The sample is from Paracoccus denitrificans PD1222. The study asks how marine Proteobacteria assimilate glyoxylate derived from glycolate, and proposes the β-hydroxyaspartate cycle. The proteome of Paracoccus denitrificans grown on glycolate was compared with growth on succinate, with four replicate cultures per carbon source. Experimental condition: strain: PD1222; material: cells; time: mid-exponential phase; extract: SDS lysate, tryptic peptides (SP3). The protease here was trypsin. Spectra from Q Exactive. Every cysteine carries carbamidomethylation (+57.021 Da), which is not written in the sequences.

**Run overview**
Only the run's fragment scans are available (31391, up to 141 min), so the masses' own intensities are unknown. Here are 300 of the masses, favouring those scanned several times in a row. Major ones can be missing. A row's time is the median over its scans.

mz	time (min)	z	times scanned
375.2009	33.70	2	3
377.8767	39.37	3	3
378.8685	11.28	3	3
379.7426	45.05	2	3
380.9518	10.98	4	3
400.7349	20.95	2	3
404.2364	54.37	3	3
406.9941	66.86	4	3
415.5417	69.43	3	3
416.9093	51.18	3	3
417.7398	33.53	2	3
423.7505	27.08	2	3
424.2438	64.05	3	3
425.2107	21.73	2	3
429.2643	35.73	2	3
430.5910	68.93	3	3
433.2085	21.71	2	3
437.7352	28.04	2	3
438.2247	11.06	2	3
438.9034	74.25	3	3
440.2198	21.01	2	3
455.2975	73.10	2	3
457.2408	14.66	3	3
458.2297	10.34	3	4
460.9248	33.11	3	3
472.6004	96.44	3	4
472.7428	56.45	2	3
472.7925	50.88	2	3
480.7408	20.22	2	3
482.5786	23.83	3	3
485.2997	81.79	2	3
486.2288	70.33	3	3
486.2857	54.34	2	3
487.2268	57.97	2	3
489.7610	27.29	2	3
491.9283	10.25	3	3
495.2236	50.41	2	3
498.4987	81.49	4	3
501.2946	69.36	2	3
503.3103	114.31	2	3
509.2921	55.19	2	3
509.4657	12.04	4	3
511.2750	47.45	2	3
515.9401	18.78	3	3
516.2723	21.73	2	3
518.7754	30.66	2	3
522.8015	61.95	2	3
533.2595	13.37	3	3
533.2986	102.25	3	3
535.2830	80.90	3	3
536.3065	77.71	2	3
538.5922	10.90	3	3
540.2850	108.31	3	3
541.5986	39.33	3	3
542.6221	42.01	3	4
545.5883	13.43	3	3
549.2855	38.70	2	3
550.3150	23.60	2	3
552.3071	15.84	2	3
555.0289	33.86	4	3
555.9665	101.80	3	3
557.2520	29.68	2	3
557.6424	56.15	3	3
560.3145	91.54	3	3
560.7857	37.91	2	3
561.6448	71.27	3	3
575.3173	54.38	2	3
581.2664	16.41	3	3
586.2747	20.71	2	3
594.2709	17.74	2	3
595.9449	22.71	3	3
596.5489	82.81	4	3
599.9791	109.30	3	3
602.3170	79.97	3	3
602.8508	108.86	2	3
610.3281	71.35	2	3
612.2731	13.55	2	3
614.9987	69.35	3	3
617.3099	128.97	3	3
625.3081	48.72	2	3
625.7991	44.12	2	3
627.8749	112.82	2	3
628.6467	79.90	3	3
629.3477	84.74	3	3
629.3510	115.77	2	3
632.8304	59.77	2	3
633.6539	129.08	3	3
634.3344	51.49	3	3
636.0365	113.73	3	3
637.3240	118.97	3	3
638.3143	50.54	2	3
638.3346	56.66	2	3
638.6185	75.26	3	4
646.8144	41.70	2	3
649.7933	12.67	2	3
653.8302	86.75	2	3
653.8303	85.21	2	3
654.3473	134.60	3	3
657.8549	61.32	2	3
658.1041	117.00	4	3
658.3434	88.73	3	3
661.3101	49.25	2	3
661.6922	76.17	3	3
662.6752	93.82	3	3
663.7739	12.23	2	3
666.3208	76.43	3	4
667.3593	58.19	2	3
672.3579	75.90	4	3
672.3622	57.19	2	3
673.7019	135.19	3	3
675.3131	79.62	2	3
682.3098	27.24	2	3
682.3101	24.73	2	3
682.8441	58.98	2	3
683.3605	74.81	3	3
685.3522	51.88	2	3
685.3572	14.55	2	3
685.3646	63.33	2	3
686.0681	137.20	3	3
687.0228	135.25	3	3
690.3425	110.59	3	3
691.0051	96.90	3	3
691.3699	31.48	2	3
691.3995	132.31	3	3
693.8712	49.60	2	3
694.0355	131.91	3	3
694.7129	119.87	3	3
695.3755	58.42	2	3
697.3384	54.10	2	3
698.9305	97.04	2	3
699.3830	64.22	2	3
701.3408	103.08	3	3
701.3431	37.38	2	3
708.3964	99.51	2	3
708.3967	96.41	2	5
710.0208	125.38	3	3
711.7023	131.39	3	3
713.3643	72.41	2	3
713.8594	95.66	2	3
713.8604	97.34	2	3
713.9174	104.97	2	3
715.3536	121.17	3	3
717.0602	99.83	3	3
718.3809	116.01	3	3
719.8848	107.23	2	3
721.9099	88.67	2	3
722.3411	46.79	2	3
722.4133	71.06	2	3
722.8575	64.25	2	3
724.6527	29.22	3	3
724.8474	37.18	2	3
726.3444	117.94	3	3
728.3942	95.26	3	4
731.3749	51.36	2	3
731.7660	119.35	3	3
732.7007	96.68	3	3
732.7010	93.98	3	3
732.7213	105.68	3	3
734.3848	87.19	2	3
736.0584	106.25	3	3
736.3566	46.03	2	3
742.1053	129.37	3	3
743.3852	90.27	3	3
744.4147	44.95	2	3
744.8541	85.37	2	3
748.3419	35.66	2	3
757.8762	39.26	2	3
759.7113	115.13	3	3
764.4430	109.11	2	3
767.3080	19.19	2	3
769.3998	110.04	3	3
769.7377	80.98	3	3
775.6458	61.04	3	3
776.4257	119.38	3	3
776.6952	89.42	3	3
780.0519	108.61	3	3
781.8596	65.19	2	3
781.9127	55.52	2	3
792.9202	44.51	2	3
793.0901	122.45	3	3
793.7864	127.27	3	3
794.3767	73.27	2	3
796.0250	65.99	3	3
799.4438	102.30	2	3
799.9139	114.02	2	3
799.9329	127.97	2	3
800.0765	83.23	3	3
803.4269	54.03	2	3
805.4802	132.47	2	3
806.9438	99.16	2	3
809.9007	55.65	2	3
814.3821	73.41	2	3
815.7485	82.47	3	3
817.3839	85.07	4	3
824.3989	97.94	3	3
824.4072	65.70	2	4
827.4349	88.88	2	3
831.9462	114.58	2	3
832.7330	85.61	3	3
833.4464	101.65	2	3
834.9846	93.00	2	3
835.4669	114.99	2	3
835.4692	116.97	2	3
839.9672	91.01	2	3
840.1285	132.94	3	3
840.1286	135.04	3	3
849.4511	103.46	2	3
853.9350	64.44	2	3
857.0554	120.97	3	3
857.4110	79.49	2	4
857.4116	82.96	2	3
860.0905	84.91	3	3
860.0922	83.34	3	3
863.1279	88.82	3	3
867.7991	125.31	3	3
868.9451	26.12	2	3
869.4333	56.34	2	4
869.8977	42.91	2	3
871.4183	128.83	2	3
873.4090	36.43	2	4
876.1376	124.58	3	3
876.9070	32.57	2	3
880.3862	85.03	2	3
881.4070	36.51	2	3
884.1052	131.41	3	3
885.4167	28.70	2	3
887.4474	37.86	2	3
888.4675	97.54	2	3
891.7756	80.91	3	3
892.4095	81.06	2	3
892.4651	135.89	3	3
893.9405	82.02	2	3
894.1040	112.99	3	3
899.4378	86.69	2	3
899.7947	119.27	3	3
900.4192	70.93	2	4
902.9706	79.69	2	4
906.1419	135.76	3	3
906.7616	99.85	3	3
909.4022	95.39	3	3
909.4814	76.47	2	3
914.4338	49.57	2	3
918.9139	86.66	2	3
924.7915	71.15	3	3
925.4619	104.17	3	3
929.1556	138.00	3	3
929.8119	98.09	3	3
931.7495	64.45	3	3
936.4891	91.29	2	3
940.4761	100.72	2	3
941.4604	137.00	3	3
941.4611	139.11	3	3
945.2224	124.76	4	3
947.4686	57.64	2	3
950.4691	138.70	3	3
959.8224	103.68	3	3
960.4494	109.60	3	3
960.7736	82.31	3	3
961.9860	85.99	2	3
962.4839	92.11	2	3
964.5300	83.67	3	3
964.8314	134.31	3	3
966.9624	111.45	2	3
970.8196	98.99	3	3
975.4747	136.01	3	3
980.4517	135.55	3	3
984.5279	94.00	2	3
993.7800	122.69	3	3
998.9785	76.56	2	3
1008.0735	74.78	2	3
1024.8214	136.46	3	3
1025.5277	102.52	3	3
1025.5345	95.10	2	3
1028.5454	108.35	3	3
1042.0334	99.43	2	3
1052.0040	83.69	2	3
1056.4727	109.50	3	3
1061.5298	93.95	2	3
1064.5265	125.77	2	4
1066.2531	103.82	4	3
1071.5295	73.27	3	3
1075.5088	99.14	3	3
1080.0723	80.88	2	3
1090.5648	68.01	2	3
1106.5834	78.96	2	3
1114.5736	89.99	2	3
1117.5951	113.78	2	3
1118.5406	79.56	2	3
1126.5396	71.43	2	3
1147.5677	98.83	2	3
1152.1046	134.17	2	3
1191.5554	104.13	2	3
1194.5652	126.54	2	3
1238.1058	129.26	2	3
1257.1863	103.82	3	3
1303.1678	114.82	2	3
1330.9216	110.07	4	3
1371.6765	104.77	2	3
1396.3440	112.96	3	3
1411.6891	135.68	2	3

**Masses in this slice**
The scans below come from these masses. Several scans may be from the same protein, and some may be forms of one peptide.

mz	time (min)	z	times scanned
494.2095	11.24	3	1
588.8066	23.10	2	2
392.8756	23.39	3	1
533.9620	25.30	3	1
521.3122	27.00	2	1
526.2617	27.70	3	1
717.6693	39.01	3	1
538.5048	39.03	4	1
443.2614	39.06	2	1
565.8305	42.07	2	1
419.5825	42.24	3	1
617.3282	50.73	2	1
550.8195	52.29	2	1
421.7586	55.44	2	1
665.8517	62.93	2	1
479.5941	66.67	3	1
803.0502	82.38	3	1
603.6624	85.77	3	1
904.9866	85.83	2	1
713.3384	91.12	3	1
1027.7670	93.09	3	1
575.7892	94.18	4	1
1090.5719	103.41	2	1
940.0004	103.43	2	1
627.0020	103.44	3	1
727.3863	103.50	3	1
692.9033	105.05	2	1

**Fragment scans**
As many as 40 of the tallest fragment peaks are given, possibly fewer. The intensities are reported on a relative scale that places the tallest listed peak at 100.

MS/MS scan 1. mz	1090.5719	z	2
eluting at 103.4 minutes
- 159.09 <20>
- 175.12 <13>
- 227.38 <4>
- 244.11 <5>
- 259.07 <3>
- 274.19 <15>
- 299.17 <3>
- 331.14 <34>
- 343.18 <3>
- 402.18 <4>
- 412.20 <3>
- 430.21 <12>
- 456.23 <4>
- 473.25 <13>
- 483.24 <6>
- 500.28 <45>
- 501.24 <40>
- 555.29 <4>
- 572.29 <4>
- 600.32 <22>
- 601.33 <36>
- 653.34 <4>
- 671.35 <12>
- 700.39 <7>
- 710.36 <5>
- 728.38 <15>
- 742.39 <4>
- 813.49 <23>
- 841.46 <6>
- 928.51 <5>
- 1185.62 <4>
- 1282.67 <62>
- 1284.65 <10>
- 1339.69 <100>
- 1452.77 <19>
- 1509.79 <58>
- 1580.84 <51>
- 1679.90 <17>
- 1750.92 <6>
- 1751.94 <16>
Candidates:
  SGWVAVAGLGPGAEDLVTPEVR | very strong
Protein: Precorrin-3 methyltransferase (Pden_2536, A1B529)
Fragment ions:
mz,ion
1339.69,y13
1282.67,y12
1509.79,y15
1580.84,y16
500.28,y4
501.24,b5
601.33,y5
331.14,b3
813.49,y7
600.32,b6
159.09,Imm-W
1452.77,y14
1679.90,y17
274.19,y2
728.38,b8
175.12,y1
473.25,a5
671.35,b7
430.21,b4
700.39,y6
1750.92,y18
841.46,b9
483.24,b5-H2O
928.51,y8
710.36,b8-H2O
244.11,int GW
1185.62,y11
653.34,b7-H2O
343.18,int GWV
412.20,b4-H2O
299.17,int AVAG

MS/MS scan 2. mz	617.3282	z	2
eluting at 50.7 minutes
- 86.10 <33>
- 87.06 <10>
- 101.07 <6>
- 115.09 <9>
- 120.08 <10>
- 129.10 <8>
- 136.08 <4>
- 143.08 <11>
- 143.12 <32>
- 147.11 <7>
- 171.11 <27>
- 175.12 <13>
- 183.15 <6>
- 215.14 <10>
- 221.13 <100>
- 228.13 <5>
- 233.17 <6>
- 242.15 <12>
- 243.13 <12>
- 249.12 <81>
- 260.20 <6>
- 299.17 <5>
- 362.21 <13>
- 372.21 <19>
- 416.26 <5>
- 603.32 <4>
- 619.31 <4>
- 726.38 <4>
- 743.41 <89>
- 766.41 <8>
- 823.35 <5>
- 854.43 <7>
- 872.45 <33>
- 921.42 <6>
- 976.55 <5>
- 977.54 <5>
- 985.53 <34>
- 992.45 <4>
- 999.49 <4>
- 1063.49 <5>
Candidates:
  TFIEPTEQIR | very strong
Protein: Amidophosphoribosyltransferase (purF, A1B911)
Fragment ions:
mz,ion
221.13,a2
743.41,y6
249.12,b2
985.53,y8
86.10,Imm-L/I
872.45,y7
372.21,y6^2
362.21,b3
175.12,y1
243.13,int IE
120.08,Imm-F
215.14,int IE-CO
854.43,y7-H2O
101.07,Imm-Q
416.26,y3
726.38,y6-NH3
Looks chimeric with: AVAAGM[+15.9949]NPMDLK, charge 2, m/z 617.30; its peaks: y1 147.11, b2 171.11, b3 242.15, y2 260.20, y5 603.32, y8 921.42, y10 1063.49

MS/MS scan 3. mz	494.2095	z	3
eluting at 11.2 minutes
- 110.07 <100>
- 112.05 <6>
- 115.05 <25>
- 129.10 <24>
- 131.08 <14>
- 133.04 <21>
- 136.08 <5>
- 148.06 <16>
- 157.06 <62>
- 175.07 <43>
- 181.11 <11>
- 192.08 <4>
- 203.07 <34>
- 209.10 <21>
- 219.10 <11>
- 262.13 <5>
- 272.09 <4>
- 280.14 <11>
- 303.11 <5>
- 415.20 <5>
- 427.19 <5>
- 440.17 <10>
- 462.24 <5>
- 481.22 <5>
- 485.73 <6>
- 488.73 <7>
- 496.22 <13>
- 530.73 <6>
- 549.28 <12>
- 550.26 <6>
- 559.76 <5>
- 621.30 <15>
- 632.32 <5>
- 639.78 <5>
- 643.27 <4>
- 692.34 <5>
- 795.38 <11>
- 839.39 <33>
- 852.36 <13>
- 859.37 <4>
Candidates:
  SDCAAHPVTDHAAE | very strong
Protein: Amidophosphoribosyltransferase (purF, A1B911)
Fragment ions:
mz,ion
110.07,Imm-H
175.07,a2
203.07,b2
839.39,y8
209.10,int AH
133.04,Imm-C(cam)
148.06,y1
621.30,int PVTDHA
280.14,int AAH
219.10,y2
181.11,int AH-CO
440.17,int CAAH
488.73,y9^2
550.26,int PVTDH
427.19,y4
303.11,int CAA
559.76,y11^2
639.78,y12^2
643.27,y6

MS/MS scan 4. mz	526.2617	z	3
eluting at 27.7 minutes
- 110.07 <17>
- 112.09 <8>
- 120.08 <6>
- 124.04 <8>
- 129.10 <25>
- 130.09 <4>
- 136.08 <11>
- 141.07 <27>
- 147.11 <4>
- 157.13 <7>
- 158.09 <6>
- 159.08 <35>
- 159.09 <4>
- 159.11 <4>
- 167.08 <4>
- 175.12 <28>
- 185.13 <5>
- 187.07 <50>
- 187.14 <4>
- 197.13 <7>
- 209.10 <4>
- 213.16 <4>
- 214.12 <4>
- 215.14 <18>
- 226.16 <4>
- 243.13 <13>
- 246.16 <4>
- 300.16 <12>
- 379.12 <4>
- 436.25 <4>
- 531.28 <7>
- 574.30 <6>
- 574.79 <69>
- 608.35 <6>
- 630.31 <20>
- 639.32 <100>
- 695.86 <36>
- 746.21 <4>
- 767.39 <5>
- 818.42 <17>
Candidates:
  GEIESSRPFGPSTGR | very strong
Protein: Amidophosphoribosyltransferase (purF, A1B911)
Fragment ions:
mz,ion
639.32,y12^2
574.79,y11^2
187.07,b2
695.86,y13^2
159.08,a2
175.12,y1
630.31,y12-H2O^2
215.14,int EI-CO
818.42,y8
243.13,int EI
300.16,b3
112.09,Imm-R-NH3
531.28,y10^2
158.09,y1-NH3
120.08,Imm-F

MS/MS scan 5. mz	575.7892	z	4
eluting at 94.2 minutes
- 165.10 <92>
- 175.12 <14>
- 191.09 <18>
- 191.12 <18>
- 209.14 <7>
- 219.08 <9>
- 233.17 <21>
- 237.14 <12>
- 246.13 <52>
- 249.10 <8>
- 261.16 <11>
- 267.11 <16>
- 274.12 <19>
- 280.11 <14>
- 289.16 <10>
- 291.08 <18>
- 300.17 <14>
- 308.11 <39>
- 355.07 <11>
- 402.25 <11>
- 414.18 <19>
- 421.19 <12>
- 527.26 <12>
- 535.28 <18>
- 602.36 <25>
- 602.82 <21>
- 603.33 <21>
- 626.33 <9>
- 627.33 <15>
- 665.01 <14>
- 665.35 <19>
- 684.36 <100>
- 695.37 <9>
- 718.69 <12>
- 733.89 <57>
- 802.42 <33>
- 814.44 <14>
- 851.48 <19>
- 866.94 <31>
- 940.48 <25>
Candidates:
  FCIFEHVYFSRPDSIIGGR | very strong
Protein: Amidophosphoribosyltransferase (purF, A1B911)
Fragment ions:
mz,ion
684.36,y12^2
733.89,y13^2
246.13,int CI-CO
308.11,b2
802.42,y14^2
866.94,y15^2
602.36,y6
940.48,y16^2
603.33,y11^2 iso1
233.17,int IF-CO
602.82,y11^2
665.35,y17^3 iso1
414.18,int FEH
274.12,int CI
535.28,y14^3
267.11,int EH
627.33,y16^3
814.44,y8
280.11,a2
665.01,y17^3
175.12,y1
527.26,int IFEH
237.14,int HV
421.19,b3
402.25,y4
261.16,int IF
289.16,y3
249.10,int EH-H2O
209.14,int HV-CO

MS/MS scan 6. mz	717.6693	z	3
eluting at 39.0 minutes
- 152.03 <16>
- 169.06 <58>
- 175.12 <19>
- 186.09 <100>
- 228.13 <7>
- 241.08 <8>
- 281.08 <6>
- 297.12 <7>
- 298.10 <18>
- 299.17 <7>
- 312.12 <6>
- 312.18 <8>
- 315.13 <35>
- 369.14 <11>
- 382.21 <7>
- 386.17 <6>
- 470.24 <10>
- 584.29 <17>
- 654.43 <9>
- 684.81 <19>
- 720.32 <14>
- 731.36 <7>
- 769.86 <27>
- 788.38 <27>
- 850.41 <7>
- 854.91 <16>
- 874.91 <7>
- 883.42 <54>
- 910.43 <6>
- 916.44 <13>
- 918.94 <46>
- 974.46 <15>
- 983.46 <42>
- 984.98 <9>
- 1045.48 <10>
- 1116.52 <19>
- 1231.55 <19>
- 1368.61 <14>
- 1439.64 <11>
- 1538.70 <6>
Candidates:
  GQEAGGIVAHDAEQGFNSAHR | very strong
Protein: Amidophosphoribosyltransferase (purF, A1B911)
Fragment ions:
mz,ion
186.09,b2
169.06,b2-NH3
883.42,y17^2
918.94,y18^2
983.46,y19^2
315.13,b3
769.86,y14^2
788.38,y7
1231.55,y11
1116.52,y10
175.12,y1
684.81,y12^2
298.10,b3-NH3
584.29,y5
854.91,y16^2
974.46,y19-H2O^2
1368.61,y12
720.32,y13^2
916.44,y8
1439.64,y13
369.14,b4-NH3
1045.48,y9
470.24,y4
312.18,y2
731.36,y6
874.91,y17-NH3^2
297.12,b3-H2O
299.17,int AGGI
228.13,int GGI
910.43,y18-NH3^2
386.17,b4
1538.70,y14

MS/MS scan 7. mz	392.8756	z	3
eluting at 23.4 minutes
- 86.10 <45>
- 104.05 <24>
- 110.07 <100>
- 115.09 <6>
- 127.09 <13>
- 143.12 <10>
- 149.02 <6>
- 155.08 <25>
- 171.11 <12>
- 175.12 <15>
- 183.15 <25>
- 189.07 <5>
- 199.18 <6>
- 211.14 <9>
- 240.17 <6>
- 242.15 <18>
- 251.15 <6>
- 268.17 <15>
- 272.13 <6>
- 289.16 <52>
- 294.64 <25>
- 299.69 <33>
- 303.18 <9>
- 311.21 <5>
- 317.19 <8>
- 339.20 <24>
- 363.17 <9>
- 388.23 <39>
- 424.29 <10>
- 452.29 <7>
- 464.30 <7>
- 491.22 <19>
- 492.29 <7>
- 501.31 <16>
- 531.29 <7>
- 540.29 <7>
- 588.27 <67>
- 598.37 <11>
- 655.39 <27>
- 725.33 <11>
Candidates:
  PGLALHPSDNR | very strong
Protein: Precorrin-3 methyltransferase (Pden_2536, A1B529)
Fragment ions:
mz,ion
110.07,Imm-H
588.27,y5
289.16,y2
86.10,Imm-L/I
294.64,y5^2
155.08,b2
339.20,b4
491.22,y4
242.15,int GLA
175.12,y1
268.17,b3
127.09,a2
171.11,int GL
725.33,y6
424.29,a5
143.12,int GL-CO
363.17,y6^2
452.29,b5
540.29,y10^2
272.13,y2-NH3
251.15,int LH
240.17,a3
311.21,a4

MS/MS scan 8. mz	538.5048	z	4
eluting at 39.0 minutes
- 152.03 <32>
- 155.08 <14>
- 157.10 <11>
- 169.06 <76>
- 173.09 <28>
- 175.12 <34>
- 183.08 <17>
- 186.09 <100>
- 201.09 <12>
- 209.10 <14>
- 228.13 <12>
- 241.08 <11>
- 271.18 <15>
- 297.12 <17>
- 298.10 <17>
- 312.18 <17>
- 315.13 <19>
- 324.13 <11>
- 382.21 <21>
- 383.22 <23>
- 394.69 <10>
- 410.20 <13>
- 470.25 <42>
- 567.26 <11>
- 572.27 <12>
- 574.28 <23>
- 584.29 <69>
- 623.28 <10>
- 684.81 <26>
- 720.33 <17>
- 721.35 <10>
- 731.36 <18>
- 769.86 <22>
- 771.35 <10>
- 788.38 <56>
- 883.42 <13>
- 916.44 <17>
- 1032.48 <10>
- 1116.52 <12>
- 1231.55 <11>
Same neutral mass as scan 6, at another charge and at about the same time. Recurring here: scan 6's y7, y8, y10, y11, y12^2, y13^2, y14^2 and y17^2.
Candidates:
  GQEAGGIVAHDAEQGFNSAHR | very strong
Protein: Amidophosphoribosyltransferase (purF, A1B911)
Fragment ions:
mz,ion
186.09,b2
169.06,b2-NH3
584.29,y5
788.38,y7
470.25,y4
175.12,y1
173.09,int EA-CO
684.81,y12^2
383.22,y3
769.86,y14^2
315.13,b3
731.36,y6
720.33,y13^2
916.44,y8
312.18,y2
298.10,b3-NH3
183.08,int EA-H2O
297.12,b3-H2O
209.10,int AH
883.42,y17^2
201.09,int EA
1116.52,y10
228.13,int GGI
1231.55,y11
567.26,y5-NH3
324.13,int AHD
394.69,y7^2

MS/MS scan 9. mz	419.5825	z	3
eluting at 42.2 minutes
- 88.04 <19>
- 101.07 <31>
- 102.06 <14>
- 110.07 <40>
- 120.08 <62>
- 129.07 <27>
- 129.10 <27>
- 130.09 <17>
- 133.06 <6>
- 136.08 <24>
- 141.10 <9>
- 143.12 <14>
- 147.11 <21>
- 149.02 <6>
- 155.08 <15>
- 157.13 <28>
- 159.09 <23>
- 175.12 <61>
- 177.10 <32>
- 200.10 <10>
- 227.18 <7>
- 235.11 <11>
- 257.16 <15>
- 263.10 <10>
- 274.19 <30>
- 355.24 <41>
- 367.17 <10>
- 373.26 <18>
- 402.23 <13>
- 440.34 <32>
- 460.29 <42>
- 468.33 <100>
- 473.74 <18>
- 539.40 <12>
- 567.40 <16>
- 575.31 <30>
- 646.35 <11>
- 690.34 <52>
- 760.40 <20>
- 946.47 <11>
Candidates:
  RVVLVDDSVVR | very strong
Protein: Amidophosphoribosyltransferase (purF, A1B911)
Fragment ions:
mz,ion
468.33,b4
175.12,y1
690.34,y6
460.29,y4
355.24,b3
440.34,a4
274.19,y2
575.31,y5
88.04,Imm-D
373.26,y3
567.40,b5
257.16,y2-NH3
539.40,a5

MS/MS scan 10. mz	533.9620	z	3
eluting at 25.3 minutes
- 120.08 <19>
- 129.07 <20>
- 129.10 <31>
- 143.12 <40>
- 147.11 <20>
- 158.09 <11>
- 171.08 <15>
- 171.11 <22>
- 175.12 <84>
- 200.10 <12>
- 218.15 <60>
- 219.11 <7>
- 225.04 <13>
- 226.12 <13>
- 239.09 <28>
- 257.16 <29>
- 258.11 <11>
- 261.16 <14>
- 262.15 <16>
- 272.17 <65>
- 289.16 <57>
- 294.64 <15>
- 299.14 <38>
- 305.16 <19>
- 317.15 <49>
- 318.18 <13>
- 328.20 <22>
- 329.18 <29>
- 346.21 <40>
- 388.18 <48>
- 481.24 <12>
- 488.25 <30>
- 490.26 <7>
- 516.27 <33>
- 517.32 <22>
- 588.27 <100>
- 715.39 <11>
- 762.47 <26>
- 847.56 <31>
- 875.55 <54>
Against scan 7, the neutral mass is about 423.26 Da heavier. The peaks in common include scan 7's y1, y2, y5 and y5^2. Shifted by that mass: scan 7's b4 to 762.47 (b8 here), b5 to 875.55 (b9 here).
Candidates:
  VAPRPGLALHPSDNR | very strong
Protein: Precorrin-3 methyltransferase (Pden_2536, A1B529)
Fragment ions:
mz,ion
588.27,y5
175.12,y1
289.16,y2
875.55,b9
143.12,a2
847.56,a9
762.47,b8
171.11,b2
294.64,y5^2
715.39,y13^2
158.09,y1-NH3

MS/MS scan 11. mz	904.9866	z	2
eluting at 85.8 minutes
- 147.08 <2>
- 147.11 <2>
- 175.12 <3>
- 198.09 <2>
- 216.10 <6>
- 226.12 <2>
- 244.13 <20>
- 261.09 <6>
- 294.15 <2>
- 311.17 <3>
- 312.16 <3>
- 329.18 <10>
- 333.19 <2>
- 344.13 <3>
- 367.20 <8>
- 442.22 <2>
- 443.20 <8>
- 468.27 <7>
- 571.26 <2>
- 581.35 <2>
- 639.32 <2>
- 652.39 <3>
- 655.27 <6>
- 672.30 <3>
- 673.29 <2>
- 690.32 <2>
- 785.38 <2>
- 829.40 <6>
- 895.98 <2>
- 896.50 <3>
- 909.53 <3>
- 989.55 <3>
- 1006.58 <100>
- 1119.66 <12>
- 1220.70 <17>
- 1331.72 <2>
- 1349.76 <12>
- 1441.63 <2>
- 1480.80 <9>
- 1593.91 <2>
Candidates:
  QSLMETLPGSLAIGHVR | very strong
Protein: Amidophosphoribosyltransferase (purF, A1B911)
Fragment ions:
mz,ion
1006.58,y10
1220.70,y12
1349.76,y13
1119.66,y11
329.18,b3
1480.80,y14
443.20,b4-NH3
468.27,y4
261.09,int ME
216.10,b2
672.30,b6-H2O
909.53,y9
311.17,b3-H2O
175.12,y1
652.39,y6
989.55,y10-NH3
312.16,b3-NH3
690.32,b6
198.09,b2-H2O
571.26,b5-H2O
673.29,b6-NH3
442.22,b4-H2O
895.98,precursor-H2O^2
581.35,y5
785.38,b7-H2O

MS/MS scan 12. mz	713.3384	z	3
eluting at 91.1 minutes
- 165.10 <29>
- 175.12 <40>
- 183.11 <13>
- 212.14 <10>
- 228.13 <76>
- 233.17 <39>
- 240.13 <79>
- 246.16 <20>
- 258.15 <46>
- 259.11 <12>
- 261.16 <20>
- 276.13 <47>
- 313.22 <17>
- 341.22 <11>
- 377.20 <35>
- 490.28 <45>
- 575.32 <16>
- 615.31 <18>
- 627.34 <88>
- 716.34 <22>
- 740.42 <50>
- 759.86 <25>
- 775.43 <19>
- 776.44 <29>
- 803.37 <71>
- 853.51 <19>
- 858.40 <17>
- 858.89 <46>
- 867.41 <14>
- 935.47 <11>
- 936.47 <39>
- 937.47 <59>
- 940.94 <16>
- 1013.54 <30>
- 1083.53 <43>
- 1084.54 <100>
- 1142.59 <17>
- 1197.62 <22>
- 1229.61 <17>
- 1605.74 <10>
Candidates:
  GSIFQSSSDSECIIHLMAR | very strong
Protein: Amidophosphoribosyltransferase (purF, A1B911)
Fragment ions:
mz,ion
627.34,y5
240.13,b3-H2O
803.37,y14^2
740.42,y6
276.13,int FQ
258.15,b3
858.89,y15-NH3^2
490.28,y4
175.12,y1
233.17,int IF-CO
377.20,y3
1013.54,y8
759.86,y13^2
716.34,y12^2
261.16,int IF
246.16,y2
853.51,y7
615.31,y10^2
1229.61,y10
858.40,y15-H2O^2
1142.59,y9
940.94,y16^2
867.41,y15^2
1605.74,y14

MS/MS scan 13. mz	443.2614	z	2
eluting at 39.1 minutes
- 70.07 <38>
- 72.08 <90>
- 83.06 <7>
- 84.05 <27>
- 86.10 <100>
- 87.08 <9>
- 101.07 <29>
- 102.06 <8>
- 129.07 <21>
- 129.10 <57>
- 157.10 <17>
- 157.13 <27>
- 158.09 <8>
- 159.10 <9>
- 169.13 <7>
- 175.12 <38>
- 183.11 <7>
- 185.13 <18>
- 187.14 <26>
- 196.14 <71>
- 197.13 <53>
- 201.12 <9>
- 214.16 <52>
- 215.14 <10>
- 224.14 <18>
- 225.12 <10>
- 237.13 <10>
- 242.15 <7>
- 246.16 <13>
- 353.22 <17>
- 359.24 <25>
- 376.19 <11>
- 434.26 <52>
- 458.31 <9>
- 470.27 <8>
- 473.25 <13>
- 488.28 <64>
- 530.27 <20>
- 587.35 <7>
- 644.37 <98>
Candidates:
  QIGVELAR | very strong
Protein: Amidophosphoribosyltransferase (purF, A1B911)
Fragment ions:
mz,ion
86.10,Imm-L/I
644.37,y6
72.08,Imm-V
488.28,y4
129.10,int GV-CO
434.26,precursor-H2O^2
214.16,a2
175.12,y1
101.07,a1
157.13,int LA-CO
84.05,Imm-E-H2O
359.24,y3
224.14,b2-H2O
185.13,int LA
157.10,int GV
246.16,y2
225.12,b2-NH3
470.27,y4-H2O
158.09,y1-NH3
102.06,Imm-E
587.35,y5
242.15,b2

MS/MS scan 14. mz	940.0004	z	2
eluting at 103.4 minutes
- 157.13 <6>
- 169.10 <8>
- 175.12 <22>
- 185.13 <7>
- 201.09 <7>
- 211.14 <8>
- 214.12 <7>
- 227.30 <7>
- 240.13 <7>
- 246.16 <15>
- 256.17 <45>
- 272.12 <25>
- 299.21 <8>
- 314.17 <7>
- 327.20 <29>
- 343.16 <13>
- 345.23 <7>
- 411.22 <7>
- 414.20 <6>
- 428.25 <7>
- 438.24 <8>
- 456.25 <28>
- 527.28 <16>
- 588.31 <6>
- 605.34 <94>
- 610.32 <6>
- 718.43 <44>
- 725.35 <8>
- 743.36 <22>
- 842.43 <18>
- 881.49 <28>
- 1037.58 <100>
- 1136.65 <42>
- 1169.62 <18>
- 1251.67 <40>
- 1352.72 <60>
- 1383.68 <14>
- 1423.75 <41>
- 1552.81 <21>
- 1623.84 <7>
Candidates:
  AALAEATDVVGYIPYVAR | very strong
Protein: Precorrin-3 methyltransferase (Pden_2536, A1B529)
Fragment ions:
mz,ion
1037.58,y9
605.34,y5
1352.72,y12
256.17,b3
718.43,y6
1136.65,y10
1423.75,y13
1251.67,y11
327.20,b4
881.49,y7
456.25,b5
272.12,int AEA
175.12,y1
743.36,b8
1552.81,y14
842.43,b9
527.28,b6
246.16,y2
725.35,b8-H2O
211.14,int IP
438.24,b5-H2O
299.21,a4
185.13,int AL
314.17,int LAE
201.09,int AE
428.25,a5
345.23,y3
1623.84,y15
610.32,b7-H2O
157.13,int AL-CO
588.31,y5-NH3

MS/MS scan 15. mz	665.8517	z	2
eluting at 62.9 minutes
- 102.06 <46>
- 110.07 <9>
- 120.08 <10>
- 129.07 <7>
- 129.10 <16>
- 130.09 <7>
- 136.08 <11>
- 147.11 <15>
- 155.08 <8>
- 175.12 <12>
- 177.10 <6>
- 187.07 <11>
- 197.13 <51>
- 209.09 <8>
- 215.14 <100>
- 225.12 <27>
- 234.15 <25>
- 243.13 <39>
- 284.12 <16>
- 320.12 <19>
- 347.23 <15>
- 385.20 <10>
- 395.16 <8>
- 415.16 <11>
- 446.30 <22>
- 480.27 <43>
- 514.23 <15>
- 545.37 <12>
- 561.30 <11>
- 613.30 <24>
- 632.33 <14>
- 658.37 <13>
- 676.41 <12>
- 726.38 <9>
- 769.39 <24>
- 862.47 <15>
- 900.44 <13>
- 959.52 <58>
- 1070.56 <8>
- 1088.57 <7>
Candidates:
  EIEPGEMVVISK | very strong
Protein: Amidophosphoribosyltransferase (purF, A1B911)
Fragment ions:
mz,ion
215.14,a2
959.52,y9
102.06,a1
480.27,y9^2
243.13,b2
225.12,b2-H2O
234.15,y2
613.30,int PGEMVV
446.30,y4
284.12,int EPG
129.10,y1-H2O
347.23,y3
514.23,int PGEMV
862.47,y8
147.11,y1
676.41,y6
545.37,y5
415.16,int PGEM
187.07,int GE
155.08,int PG
1070.56,y10-H2O
1088.57,y10
130.09,y1-NH3
Looks chimeric with: GFDLMHAGESIR, charge 2, m/z 666.82; its peaks: y1 175.12, b3 320.12, y5 561.30, y6 632.33, y7 769.39, y8 900.44

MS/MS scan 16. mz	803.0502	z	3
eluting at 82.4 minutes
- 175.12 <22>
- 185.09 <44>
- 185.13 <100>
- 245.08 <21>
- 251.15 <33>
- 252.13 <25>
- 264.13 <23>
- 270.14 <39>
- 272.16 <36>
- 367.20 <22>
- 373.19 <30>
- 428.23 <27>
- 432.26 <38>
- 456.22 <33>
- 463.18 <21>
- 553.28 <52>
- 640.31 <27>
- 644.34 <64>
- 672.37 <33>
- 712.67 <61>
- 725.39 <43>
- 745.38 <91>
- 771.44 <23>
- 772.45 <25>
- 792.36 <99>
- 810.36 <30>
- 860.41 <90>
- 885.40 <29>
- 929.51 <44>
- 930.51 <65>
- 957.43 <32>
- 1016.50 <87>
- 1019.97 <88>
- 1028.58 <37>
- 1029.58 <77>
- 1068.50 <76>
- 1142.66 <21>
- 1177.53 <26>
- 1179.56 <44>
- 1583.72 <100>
Candidates:
  IASPPTAWPCFYGVDTPDREK | very strong
Protein: Amidophosphoribosyltransferase (purF, A1B911)
Fragment ions:
mz,ion
1583.72,y13
185.13,b2
792.36,y13^2
745.38,y6
860.41,y7
1019.97,y17^2
1016.50,y9
1068.50,y18^2
644.34,y5
712.67,y18^3
553.28,int PPTAW
185.09,int SP
1179.56,y10
270.14,int PTA
432.26,y3
272.16,b3
456.22,int PTAW
885.40,y14^2
252.13,int PTA-H2O
367.20,int PPTA
Looks chimeric with: FADEIVSAVGIEPTR, charge 2, m/z 802.42; its peaks: y1 175.12, b4 463.18, y6 672.37, y9 929.51, y10 1028.58

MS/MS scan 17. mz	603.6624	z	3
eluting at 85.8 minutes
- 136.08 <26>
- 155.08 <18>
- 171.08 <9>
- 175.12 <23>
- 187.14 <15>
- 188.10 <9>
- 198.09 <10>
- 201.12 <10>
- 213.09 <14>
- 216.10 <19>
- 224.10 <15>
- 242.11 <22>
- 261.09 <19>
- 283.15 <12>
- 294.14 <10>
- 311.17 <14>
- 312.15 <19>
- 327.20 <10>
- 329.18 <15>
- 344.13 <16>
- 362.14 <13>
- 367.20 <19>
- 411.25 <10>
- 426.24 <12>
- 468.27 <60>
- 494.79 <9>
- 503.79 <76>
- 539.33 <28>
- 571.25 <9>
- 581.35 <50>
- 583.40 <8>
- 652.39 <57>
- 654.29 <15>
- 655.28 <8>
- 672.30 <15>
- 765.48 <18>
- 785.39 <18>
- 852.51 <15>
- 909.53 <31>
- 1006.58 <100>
The same neutral mass as scan 11, at another charge and at about the same time. Recurring here: scan 11's b2, b3, y1, y4, y5, y6, y9 and y10.
Candidates:
  QSLMETLPGSLAIGHVR | very strong
Protein: Amidophosphoribosyltransferase (purF, A1B911)
Fragment ions:
mz,ion
1006.58,y10
503.79,y10^2
468.27,y4
652.39,y6
581.35,y5
909.53,y9
175.12,y1
242.11,int PGS
216.10,b2
261.09,int ME
312.15,b3-NH3
765.48,y7
785.39,b7-H2O
155.08,int PG
344.13,int MET-H2O
672.30,b6-H2O
852.51,y8
329.18,b3
224.10,int PGS-H2O
311.17,b3-H2O
362.14,int MET
426.24,int PGSLA
198.09,b2-H2O
411.25,y3
201.12,int SL
571.25,b5-H2O
494.79,y10-H2O^2
188.10,a2

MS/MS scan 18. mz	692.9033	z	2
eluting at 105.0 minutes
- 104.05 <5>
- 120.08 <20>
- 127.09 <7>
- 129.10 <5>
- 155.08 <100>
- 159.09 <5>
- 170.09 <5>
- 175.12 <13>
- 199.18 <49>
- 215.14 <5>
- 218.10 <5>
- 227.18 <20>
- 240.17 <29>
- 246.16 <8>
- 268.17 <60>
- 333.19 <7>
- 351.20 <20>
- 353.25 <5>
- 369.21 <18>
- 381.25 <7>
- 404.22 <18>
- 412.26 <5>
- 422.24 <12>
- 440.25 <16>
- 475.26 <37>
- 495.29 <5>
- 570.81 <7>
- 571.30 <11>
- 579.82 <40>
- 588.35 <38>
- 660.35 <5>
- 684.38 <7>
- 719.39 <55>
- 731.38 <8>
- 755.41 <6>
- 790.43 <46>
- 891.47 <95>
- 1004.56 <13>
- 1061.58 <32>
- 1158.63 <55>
Candidates:
  ILPGITAMLAASAR | very strong
Protein: Precorrin-3 methyltransferase (Pden_2536, A1B529)
Fragment ions:
mz,ion
155.08,int PG
891.47,y9
268.17,int LPG
1158.63,y12
719.39,y7
199.18,a2
790.43,y8
579.82,y12^2
588.35,y6
475.26,y5
1061.58,y11
227.18,b2
404.22,y4
369.21,int PGIT
440.25,int PGITA
1004.56,y10
175.12,y1
246.16,y2
127.09,int PG-CO
333.19,y3
381.25,b4
570.81,y12-H2O^2
353.25,a4
104.05,Imm-M
215.14,int IT

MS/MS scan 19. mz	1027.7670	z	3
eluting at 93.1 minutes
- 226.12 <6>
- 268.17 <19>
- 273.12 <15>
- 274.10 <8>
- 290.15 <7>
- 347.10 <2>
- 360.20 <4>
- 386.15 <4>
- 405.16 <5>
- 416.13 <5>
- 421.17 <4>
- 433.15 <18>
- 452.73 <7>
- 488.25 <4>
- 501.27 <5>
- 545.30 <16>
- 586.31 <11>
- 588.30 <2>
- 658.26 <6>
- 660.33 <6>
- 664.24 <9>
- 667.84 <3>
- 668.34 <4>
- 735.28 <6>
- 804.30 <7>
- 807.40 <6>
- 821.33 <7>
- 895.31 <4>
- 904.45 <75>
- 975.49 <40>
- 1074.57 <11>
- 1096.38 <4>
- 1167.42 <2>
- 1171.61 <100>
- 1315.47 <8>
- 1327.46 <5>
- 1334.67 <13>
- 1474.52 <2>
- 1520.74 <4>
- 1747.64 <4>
Candidates:
  NSACPQYCDACFSGEYPVAPFDQLER | very strong
Protein: Amidophosphoribosyltransferase (purF, A1B911)
Fragment ions:
mz,ion
1171.61,y10
904.45,y7
975.49,y8
268.17,int PVA
433.15,b4
545.30,y4
273.12,b3
1334.67,y11
1074.57,y9
586.31,y10^2
664.24,int PQYCD
274.10,int SGE
821.33,b7
452.73,y7^2
804.30,b7-NH3
658.26,b6
226.12,int PQ
660.33,y5
735.28,int PQYCDA
807.40,y6
1327.46,b11
405.16,a4
416.13,b4-NH3
1520.74,y13
668.34,y11^2 iso1
386.15,int CPQ
488.25,y8^2
421.17,int FSGE
1096.38,b9
667.84,y11^2
1167.42,b10
347.10,int CDA
1474.52,b12

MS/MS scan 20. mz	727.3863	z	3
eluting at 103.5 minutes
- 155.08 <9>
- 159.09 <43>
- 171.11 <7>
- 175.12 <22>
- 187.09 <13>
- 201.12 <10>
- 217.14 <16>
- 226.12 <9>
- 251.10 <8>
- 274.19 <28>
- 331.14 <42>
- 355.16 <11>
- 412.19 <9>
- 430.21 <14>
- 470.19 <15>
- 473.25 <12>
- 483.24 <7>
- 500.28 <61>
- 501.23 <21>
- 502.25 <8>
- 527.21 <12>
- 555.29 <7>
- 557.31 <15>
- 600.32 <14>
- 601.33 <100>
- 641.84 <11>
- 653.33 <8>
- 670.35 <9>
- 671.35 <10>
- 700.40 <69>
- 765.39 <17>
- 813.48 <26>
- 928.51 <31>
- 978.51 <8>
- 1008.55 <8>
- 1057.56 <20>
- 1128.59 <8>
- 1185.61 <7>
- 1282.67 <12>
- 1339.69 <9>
The same neutral mass as scan 1, in a different charge state and at about the same time. The peaks in common include that scan's y4, y5, y6, y7, y8, y11, y12 and y13.
Candidates:
  SGWVAVAGLGPGAEDLVTPEVR | very strong
Protein: Precorrin-3 methyltransferase (Pden_2536, A1B529)
Fragment ions:
mz,ion
601.33,y5
700.40,y6
500.28,y4
159.09,Imm-W
331.14,b3
928.51,y8
274.19,y2
813.48,y7
175.12,y1
1057.56,y9
470.19,int PGAED
430.21,b4
600.32,b6
1282.67,y12
355.16,int PGAE
641.84,y12^2
671.35,b7
201.12,int VT
226.12,int PGA
670.35,y13^2
155.08,int GP
1339.69,y13
1128.59,y10
483.24,b5-H2O
1185.61,y11
171.11,int VA

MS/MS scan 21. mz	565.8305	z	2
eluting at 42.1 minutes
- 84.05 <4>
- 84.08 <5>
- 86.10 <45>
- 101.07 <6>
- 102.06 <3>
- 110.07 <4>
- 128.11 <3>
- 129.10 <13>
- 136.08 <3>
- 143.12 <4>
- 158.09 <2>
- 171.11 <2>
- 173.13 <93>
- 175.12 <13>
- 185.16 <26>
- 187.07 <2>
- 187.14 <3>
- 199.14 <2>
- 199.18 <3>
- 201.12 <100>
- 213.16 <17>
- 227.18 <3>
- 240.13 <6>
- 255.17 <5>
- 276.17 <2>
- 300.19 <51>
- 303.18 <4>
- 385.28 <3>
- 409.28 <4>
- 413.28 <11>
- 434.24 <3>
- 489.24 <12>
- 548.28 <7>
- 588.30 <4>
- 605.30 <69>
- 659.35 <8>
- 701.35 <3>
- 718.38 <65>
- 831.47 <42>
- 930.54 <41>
Candidates:
  TVVILGNSATR | very strong
Protein: Precorrin-3 methyltransferase (Pden_2536, A1B529)
Fragment ions:
mz,ion
201.12,b2
173.13,a2
605.30,y6
718.38,y7
300.19,b3
86.10,Imm-L/I
831.47,y8
930.54,y9
185.16,int VI-CO
213.16,int VI
175.12,y1
413.28,b4
548.28,y5
143.12,int LG-CO
199.18,int IL-CO
385.28,a4
434.24,y4
227.18,int IL
158.09,y1-NH3
171.11,int LG
276.17,y2
199.14,int VV

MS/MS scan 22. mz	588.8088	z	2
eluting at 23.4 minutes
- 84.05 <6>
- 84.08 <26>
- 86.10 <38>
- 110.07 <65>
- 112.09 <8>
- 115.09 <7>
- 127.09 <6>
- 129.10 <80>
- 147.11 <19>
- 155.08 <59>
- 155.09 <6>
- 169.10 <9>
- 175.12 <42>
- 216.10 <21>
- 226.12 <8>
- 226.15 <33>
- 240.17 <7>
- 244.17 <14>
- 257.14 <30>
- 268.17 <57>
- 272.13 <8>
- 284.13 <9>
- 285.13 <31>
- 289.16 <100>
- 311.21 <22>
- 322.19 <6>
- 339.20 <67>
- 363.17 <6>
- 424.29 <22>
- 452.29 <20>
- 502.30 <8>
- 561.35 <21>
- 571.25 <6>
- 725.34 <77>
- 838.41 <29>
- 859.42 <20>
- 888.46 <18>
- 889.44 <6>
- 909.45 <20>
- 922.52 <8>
Same neutral mass as scan 7, in a different charge state and at about the same time. The peaks in common include that scan's b2, b3, b4, b5, y1, y2, y6 and y6^2.
Candidates:
  PGLALHPSDNR | very strong
Protein: Precorrin-3 methyltransferase (Pden_2536, A1B529)
Fragment ions:
mz,ion
289.16,y2
725.34,y6
339.20,b4
110.07,Imm-H
155.08,b2
268.17,b3
175.12,y1
86.10,Imm-L/I
838.41,y7
424.29,a5
311.21,a4
452.29,b5
909.45,y8
888.46,b9
272.13,y2-NH3
112.09,Imm-R-NH3
240.17,a3
571.25,y5-NH3
363.17,y6^2
322.19,int ALH
127.09,a2

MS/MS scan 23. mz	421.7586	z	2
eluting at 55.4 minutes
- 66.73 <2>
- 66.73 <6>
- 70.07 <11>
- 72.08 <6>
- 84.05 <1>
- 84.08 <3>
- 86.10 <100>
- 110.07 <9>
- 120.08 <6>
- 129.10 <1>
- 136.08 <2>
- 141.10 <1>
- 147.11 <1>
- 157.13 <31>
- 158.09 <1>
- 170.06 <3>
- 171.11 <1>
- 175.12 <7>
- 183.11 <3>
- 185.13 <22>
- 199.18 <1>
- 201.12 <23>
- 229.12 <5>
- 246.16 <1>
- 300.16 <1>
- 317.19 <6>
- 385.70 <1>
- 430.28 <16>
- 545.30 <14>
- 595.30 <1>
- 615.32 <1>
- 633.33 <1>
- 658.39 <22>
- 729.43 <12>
Candidates:
  LALDLAAR | very strong
Protein: Precorrin-3 methyltransferase (Pden_2536, A1B529)
Fragment ions:
mz,ion
86.10,Imm-L/I
157.13,a2
201.12,int LD-CO
185.13,b2
658.39,y6
430.28,y4
545.30,y5
729.43,y7
175.12,y1
317.19,y3
229.12,int LD
158.09,y1-NH3
300.16,int ALD
246.16,y2

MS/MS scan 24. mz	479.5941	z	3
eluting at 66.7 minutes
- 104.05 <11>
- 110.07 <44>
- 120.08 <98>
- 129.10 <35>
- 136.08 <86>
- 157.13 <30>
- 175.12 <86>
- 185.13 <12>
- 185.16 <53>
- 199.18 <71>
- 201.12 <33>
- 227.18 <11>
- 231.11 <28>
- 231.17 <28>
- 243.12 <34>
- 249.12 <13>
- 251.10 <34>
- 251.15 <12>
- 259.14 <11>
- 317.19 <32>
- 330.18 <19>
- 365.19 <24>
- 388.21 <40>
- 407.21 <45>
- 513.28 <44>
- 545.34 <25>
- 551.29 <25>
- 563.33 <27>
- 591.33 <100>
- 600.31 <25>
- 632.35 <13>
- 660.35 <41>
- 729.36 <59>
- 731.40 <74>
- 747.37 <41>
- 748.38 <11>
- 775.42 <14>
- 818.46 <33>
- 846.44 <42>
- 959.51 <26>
Candidates:
  RVEGAFSVIAMTR | very strong
Protein: Amidophosphoribosyltransferase (purF, A1B911)
Fragment ions:
mz,ion
591.33,y5
120.08,Imm-F
175.12,y1
729.36,b7-H2O
407.21,y3
513.28,b5
846.44,b8
660.35,b6
747.37,b7
818.46,a8
157.13,int IA-CO
231.11,y4-NH3^2
959.51,b9
365.19,b7-H2O^2
632.35,a6
185.13,int IA
259.14,y2-NH3
104.05,Imm-M

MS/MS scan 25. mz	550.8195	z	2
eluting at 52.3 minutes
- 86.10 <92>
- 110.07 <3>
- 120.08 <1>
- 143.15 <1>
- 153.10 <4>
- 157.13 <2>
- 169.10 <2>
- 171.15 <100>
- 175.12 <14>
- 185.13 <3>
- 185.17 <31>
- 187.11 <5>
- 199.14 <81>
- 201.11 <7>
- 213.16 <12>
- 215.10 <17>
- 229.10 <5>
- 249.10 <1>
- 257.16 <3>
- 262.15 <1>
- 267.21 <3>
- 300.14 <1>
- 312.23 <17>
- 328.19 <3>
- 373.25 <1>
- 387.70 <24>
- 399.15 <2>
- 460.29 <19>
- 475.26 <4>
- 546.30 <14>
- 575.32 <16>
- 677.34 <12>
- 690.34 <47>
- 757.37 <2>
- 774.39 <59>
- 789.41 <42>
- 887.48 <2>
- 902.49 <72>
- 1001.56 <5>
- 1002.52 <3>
Relative to scan 9, the neutral mass is about 156.10 Da lighter. The peaks in common include that scan's y1, y3, y4, y5 and y6. Shifted by that mass: scan 9's b3 to 199.14 (b2 here), b4 to 312.23 (b3 here).
Candidates:
  VVLVDDSVVR | very strong
Protein: Amidophosphoribosyltransferase (purF, A1B911)
Fragment ions:
mz,ion
171.15,a2
86.10,Imm-L/I
199.14,b2
902.49,y8
690.34,y6
789.41,y7
185.17,int VL-CO
460.29,y4
312.23,b3
575.32,y5
175.12,y1
213.16,int VL
187.11,int SV
1001.56,y9
257.16,y2-NH3
169.10,int SV-H2O
373.25,y3
Looks chimeric with: VDIPMANVSR, charge 2, m/z 551.29; its peaks: b2 215.10, y2 262.15, b3 328.19, y4 475.26, y5 546.30, y6 677.34, y7 774.39, y8 887.48

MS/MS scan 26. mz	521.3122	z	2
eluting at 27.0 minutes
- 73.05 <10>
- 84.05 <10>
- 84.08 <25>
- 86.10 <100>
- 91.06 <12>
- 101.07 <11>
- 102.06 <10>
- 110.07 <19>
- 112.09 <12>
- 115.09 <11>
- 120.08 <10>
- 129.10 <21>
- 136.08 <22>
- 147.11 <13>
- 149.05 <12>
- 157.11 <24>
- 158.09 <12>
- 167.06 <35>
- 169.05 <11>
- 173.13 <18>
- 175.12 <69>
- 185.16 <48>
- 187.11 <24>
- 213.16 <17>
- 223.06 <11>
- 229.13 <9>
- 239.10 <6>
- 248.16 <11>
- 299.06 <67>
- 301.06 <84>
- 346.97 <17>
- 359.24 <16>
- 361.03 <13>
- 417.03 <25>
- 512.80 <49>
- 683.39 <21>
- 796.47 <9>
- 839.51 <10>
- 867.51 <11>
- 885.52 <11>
Candidates:
  RQIGVELAR | very strong
Protein: Amidophosphoribosyltransferase (purF, A1B911)
Fragment ions:
mz,ion
86.10,Imm-L/I
175.12,y1
512.80,precursor-NH3^2
157.11,y1-H2O
683.39,b6
359.24,y3
158.09,y1-NH3
112.09,Imm-R-NH3
101.07,Imm-Q
867.51,b8
885.52,y8
839.51,a8
84.05,Imm-E-H2O
102.06,Imm-E
796.47,b7
229.13,y2-NH3

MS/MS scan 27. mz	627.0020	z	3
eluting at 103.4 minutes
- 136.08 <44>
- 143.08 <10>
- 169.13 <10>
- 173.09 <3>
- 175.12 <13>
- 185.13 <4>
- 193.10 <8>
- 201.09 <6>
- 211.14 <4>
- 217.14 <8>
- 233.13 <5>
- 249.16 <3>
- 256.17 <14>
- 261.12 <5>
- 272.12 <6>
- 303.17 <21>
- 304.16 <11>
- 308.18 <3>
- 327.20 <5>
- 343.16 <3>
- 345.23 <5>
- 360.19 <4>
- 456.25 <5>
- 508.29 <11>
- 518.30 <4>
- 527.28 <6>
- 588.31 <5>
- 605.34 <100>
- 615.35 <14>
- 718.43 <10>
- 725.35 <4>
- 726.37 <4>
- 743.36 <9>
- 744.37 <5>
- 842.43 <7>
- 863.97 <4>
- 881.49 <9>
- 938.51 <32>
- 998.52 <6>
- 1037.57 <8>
The same neutral mass as scan 14, at another charge and at about the same time. Shared peaks include that scan's b8, b9, y1, y3, y5, y6, y7 and y9.
Candidates:
  AALAEATDVVGYIPYVAR | very strong
Protein: Precorrin-3 methyltransferase (Pden_2536, A1B529)
Fragment ions:
mz,ion
605.34,y5
136.08,Imm-Y
938.51,y8
303.17,y5^2
256.17,b3
175.12,y1
508.29,y4
718.43,y6
143.08,b2
743.36,b8
881.49,y7
1037.57,y9
842.43,b9
272.12,int AEA
998.52,b11
527.28,b6
201.09,int AE
345.23,y3
261.12,int PY
233.13,int PY-CO
327.20,b4
456.25,b5
588.31,y5-NH3
360.19,int PYV
211.14,int IP
725.35,b8-H2O
185.13,int AL
173.09,int AT

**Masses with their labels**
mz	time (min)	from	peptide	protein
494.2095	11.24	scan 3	SDCAAHPVTDHAAE	purF
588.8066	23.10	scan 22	PGLALHPSDNR	Precorrin-3 methyltransferase (A1B529)
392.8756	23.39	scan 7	PGLALHPSDNR	Precorrin-3 methyltransferase (A1B529)
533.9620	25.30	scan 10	VAPRPGLALHPSDNR	Precorrin-3 methyltransferase (A1B529)
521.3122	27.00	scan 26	RQIGVELAR	purF
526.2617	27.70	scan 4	GEIESSRPFGPSTGR	purF
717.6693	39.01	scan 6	GQEAGGIVAHDAEQGFNSAHR	purF
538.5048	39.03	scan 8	GQEAGGIVAHDAEQGFNSAHR	purF
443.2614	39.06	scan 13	QIGVELAR	purF
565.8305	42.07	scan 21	TVVILGNSATR	Precorrin-3 methyltransferase (A1B529)
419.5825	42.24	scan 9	RVVLVDDSVVR	purF
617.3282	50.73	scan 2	TFIEPTEQIR	purF
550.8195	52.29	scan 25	VVLVDDSVVR	purF
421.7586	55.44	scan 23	LALDLAAR	Precorrin-3 methyltransferase (A1B529)
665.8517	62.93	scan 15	EIEPGEMVVISK	purF
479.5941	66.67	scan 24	RVEGAFSVIAMTR	purF
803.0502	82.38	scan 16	IASPPTAWPCFYGVDTPDREK	purF
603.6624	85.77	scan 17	QSLMETLPGSLAIGHVR	purF
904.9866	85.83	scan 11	QSLMETLPGSLAIGHVR	purF
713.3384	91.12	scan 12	GSIFQSSSDSECIIHLMAR	purF
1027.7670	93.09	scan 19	NSACPQYCDACFSGEYPVAPFDQLER	purF
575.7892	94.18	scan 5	FCIFEHVYFSRPDSIIGGR	purF
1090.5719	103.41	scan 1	SGWVAVAGLGPGAEDLVTPEVR	Precorrin-3 methyltransferase (A1B529)
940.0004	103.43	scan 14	AALAEATDVVGYIPYVAR	Precorrin-3 methyltransferase (A1B529)
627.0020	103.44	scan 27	AALAEATDVVGYIPYVAR	Precorrin-3 methyltransferase (A1B529)
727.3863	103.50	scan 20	SGWVAVAGLGPGAEDLVTPEVR	Precorrin-3 methyltransferase (A1B529)
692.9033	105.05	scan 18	ILPGITAMLAASAR	Precorrin-3 methyltransferase (A1B529)

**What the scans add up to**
- Scans 1, 7, 10, 14, 18, 20, 21, 22, 23 and 27: 7 peptides of Precorrin-3 methyltransferase (Pden_2536, A1B529). These scans cover residues 2-56, 64-71, 107-120 and 219-229 of its 242 residues.
- Scans 2, 3, 4, 5, 6, 8, 9, 11, 12, 13, 15, 16, 17, 19, 24, 25 and 26: 15 peptides of Amidophosphoribosyltransferase (purF, A1B911). These scans cover residues 45-65, 76-92, 141-159, 175-187, 231-276, 283-291, 335-344, 363-373, 396-416, 455-480 and 486-499 of its 499 residues.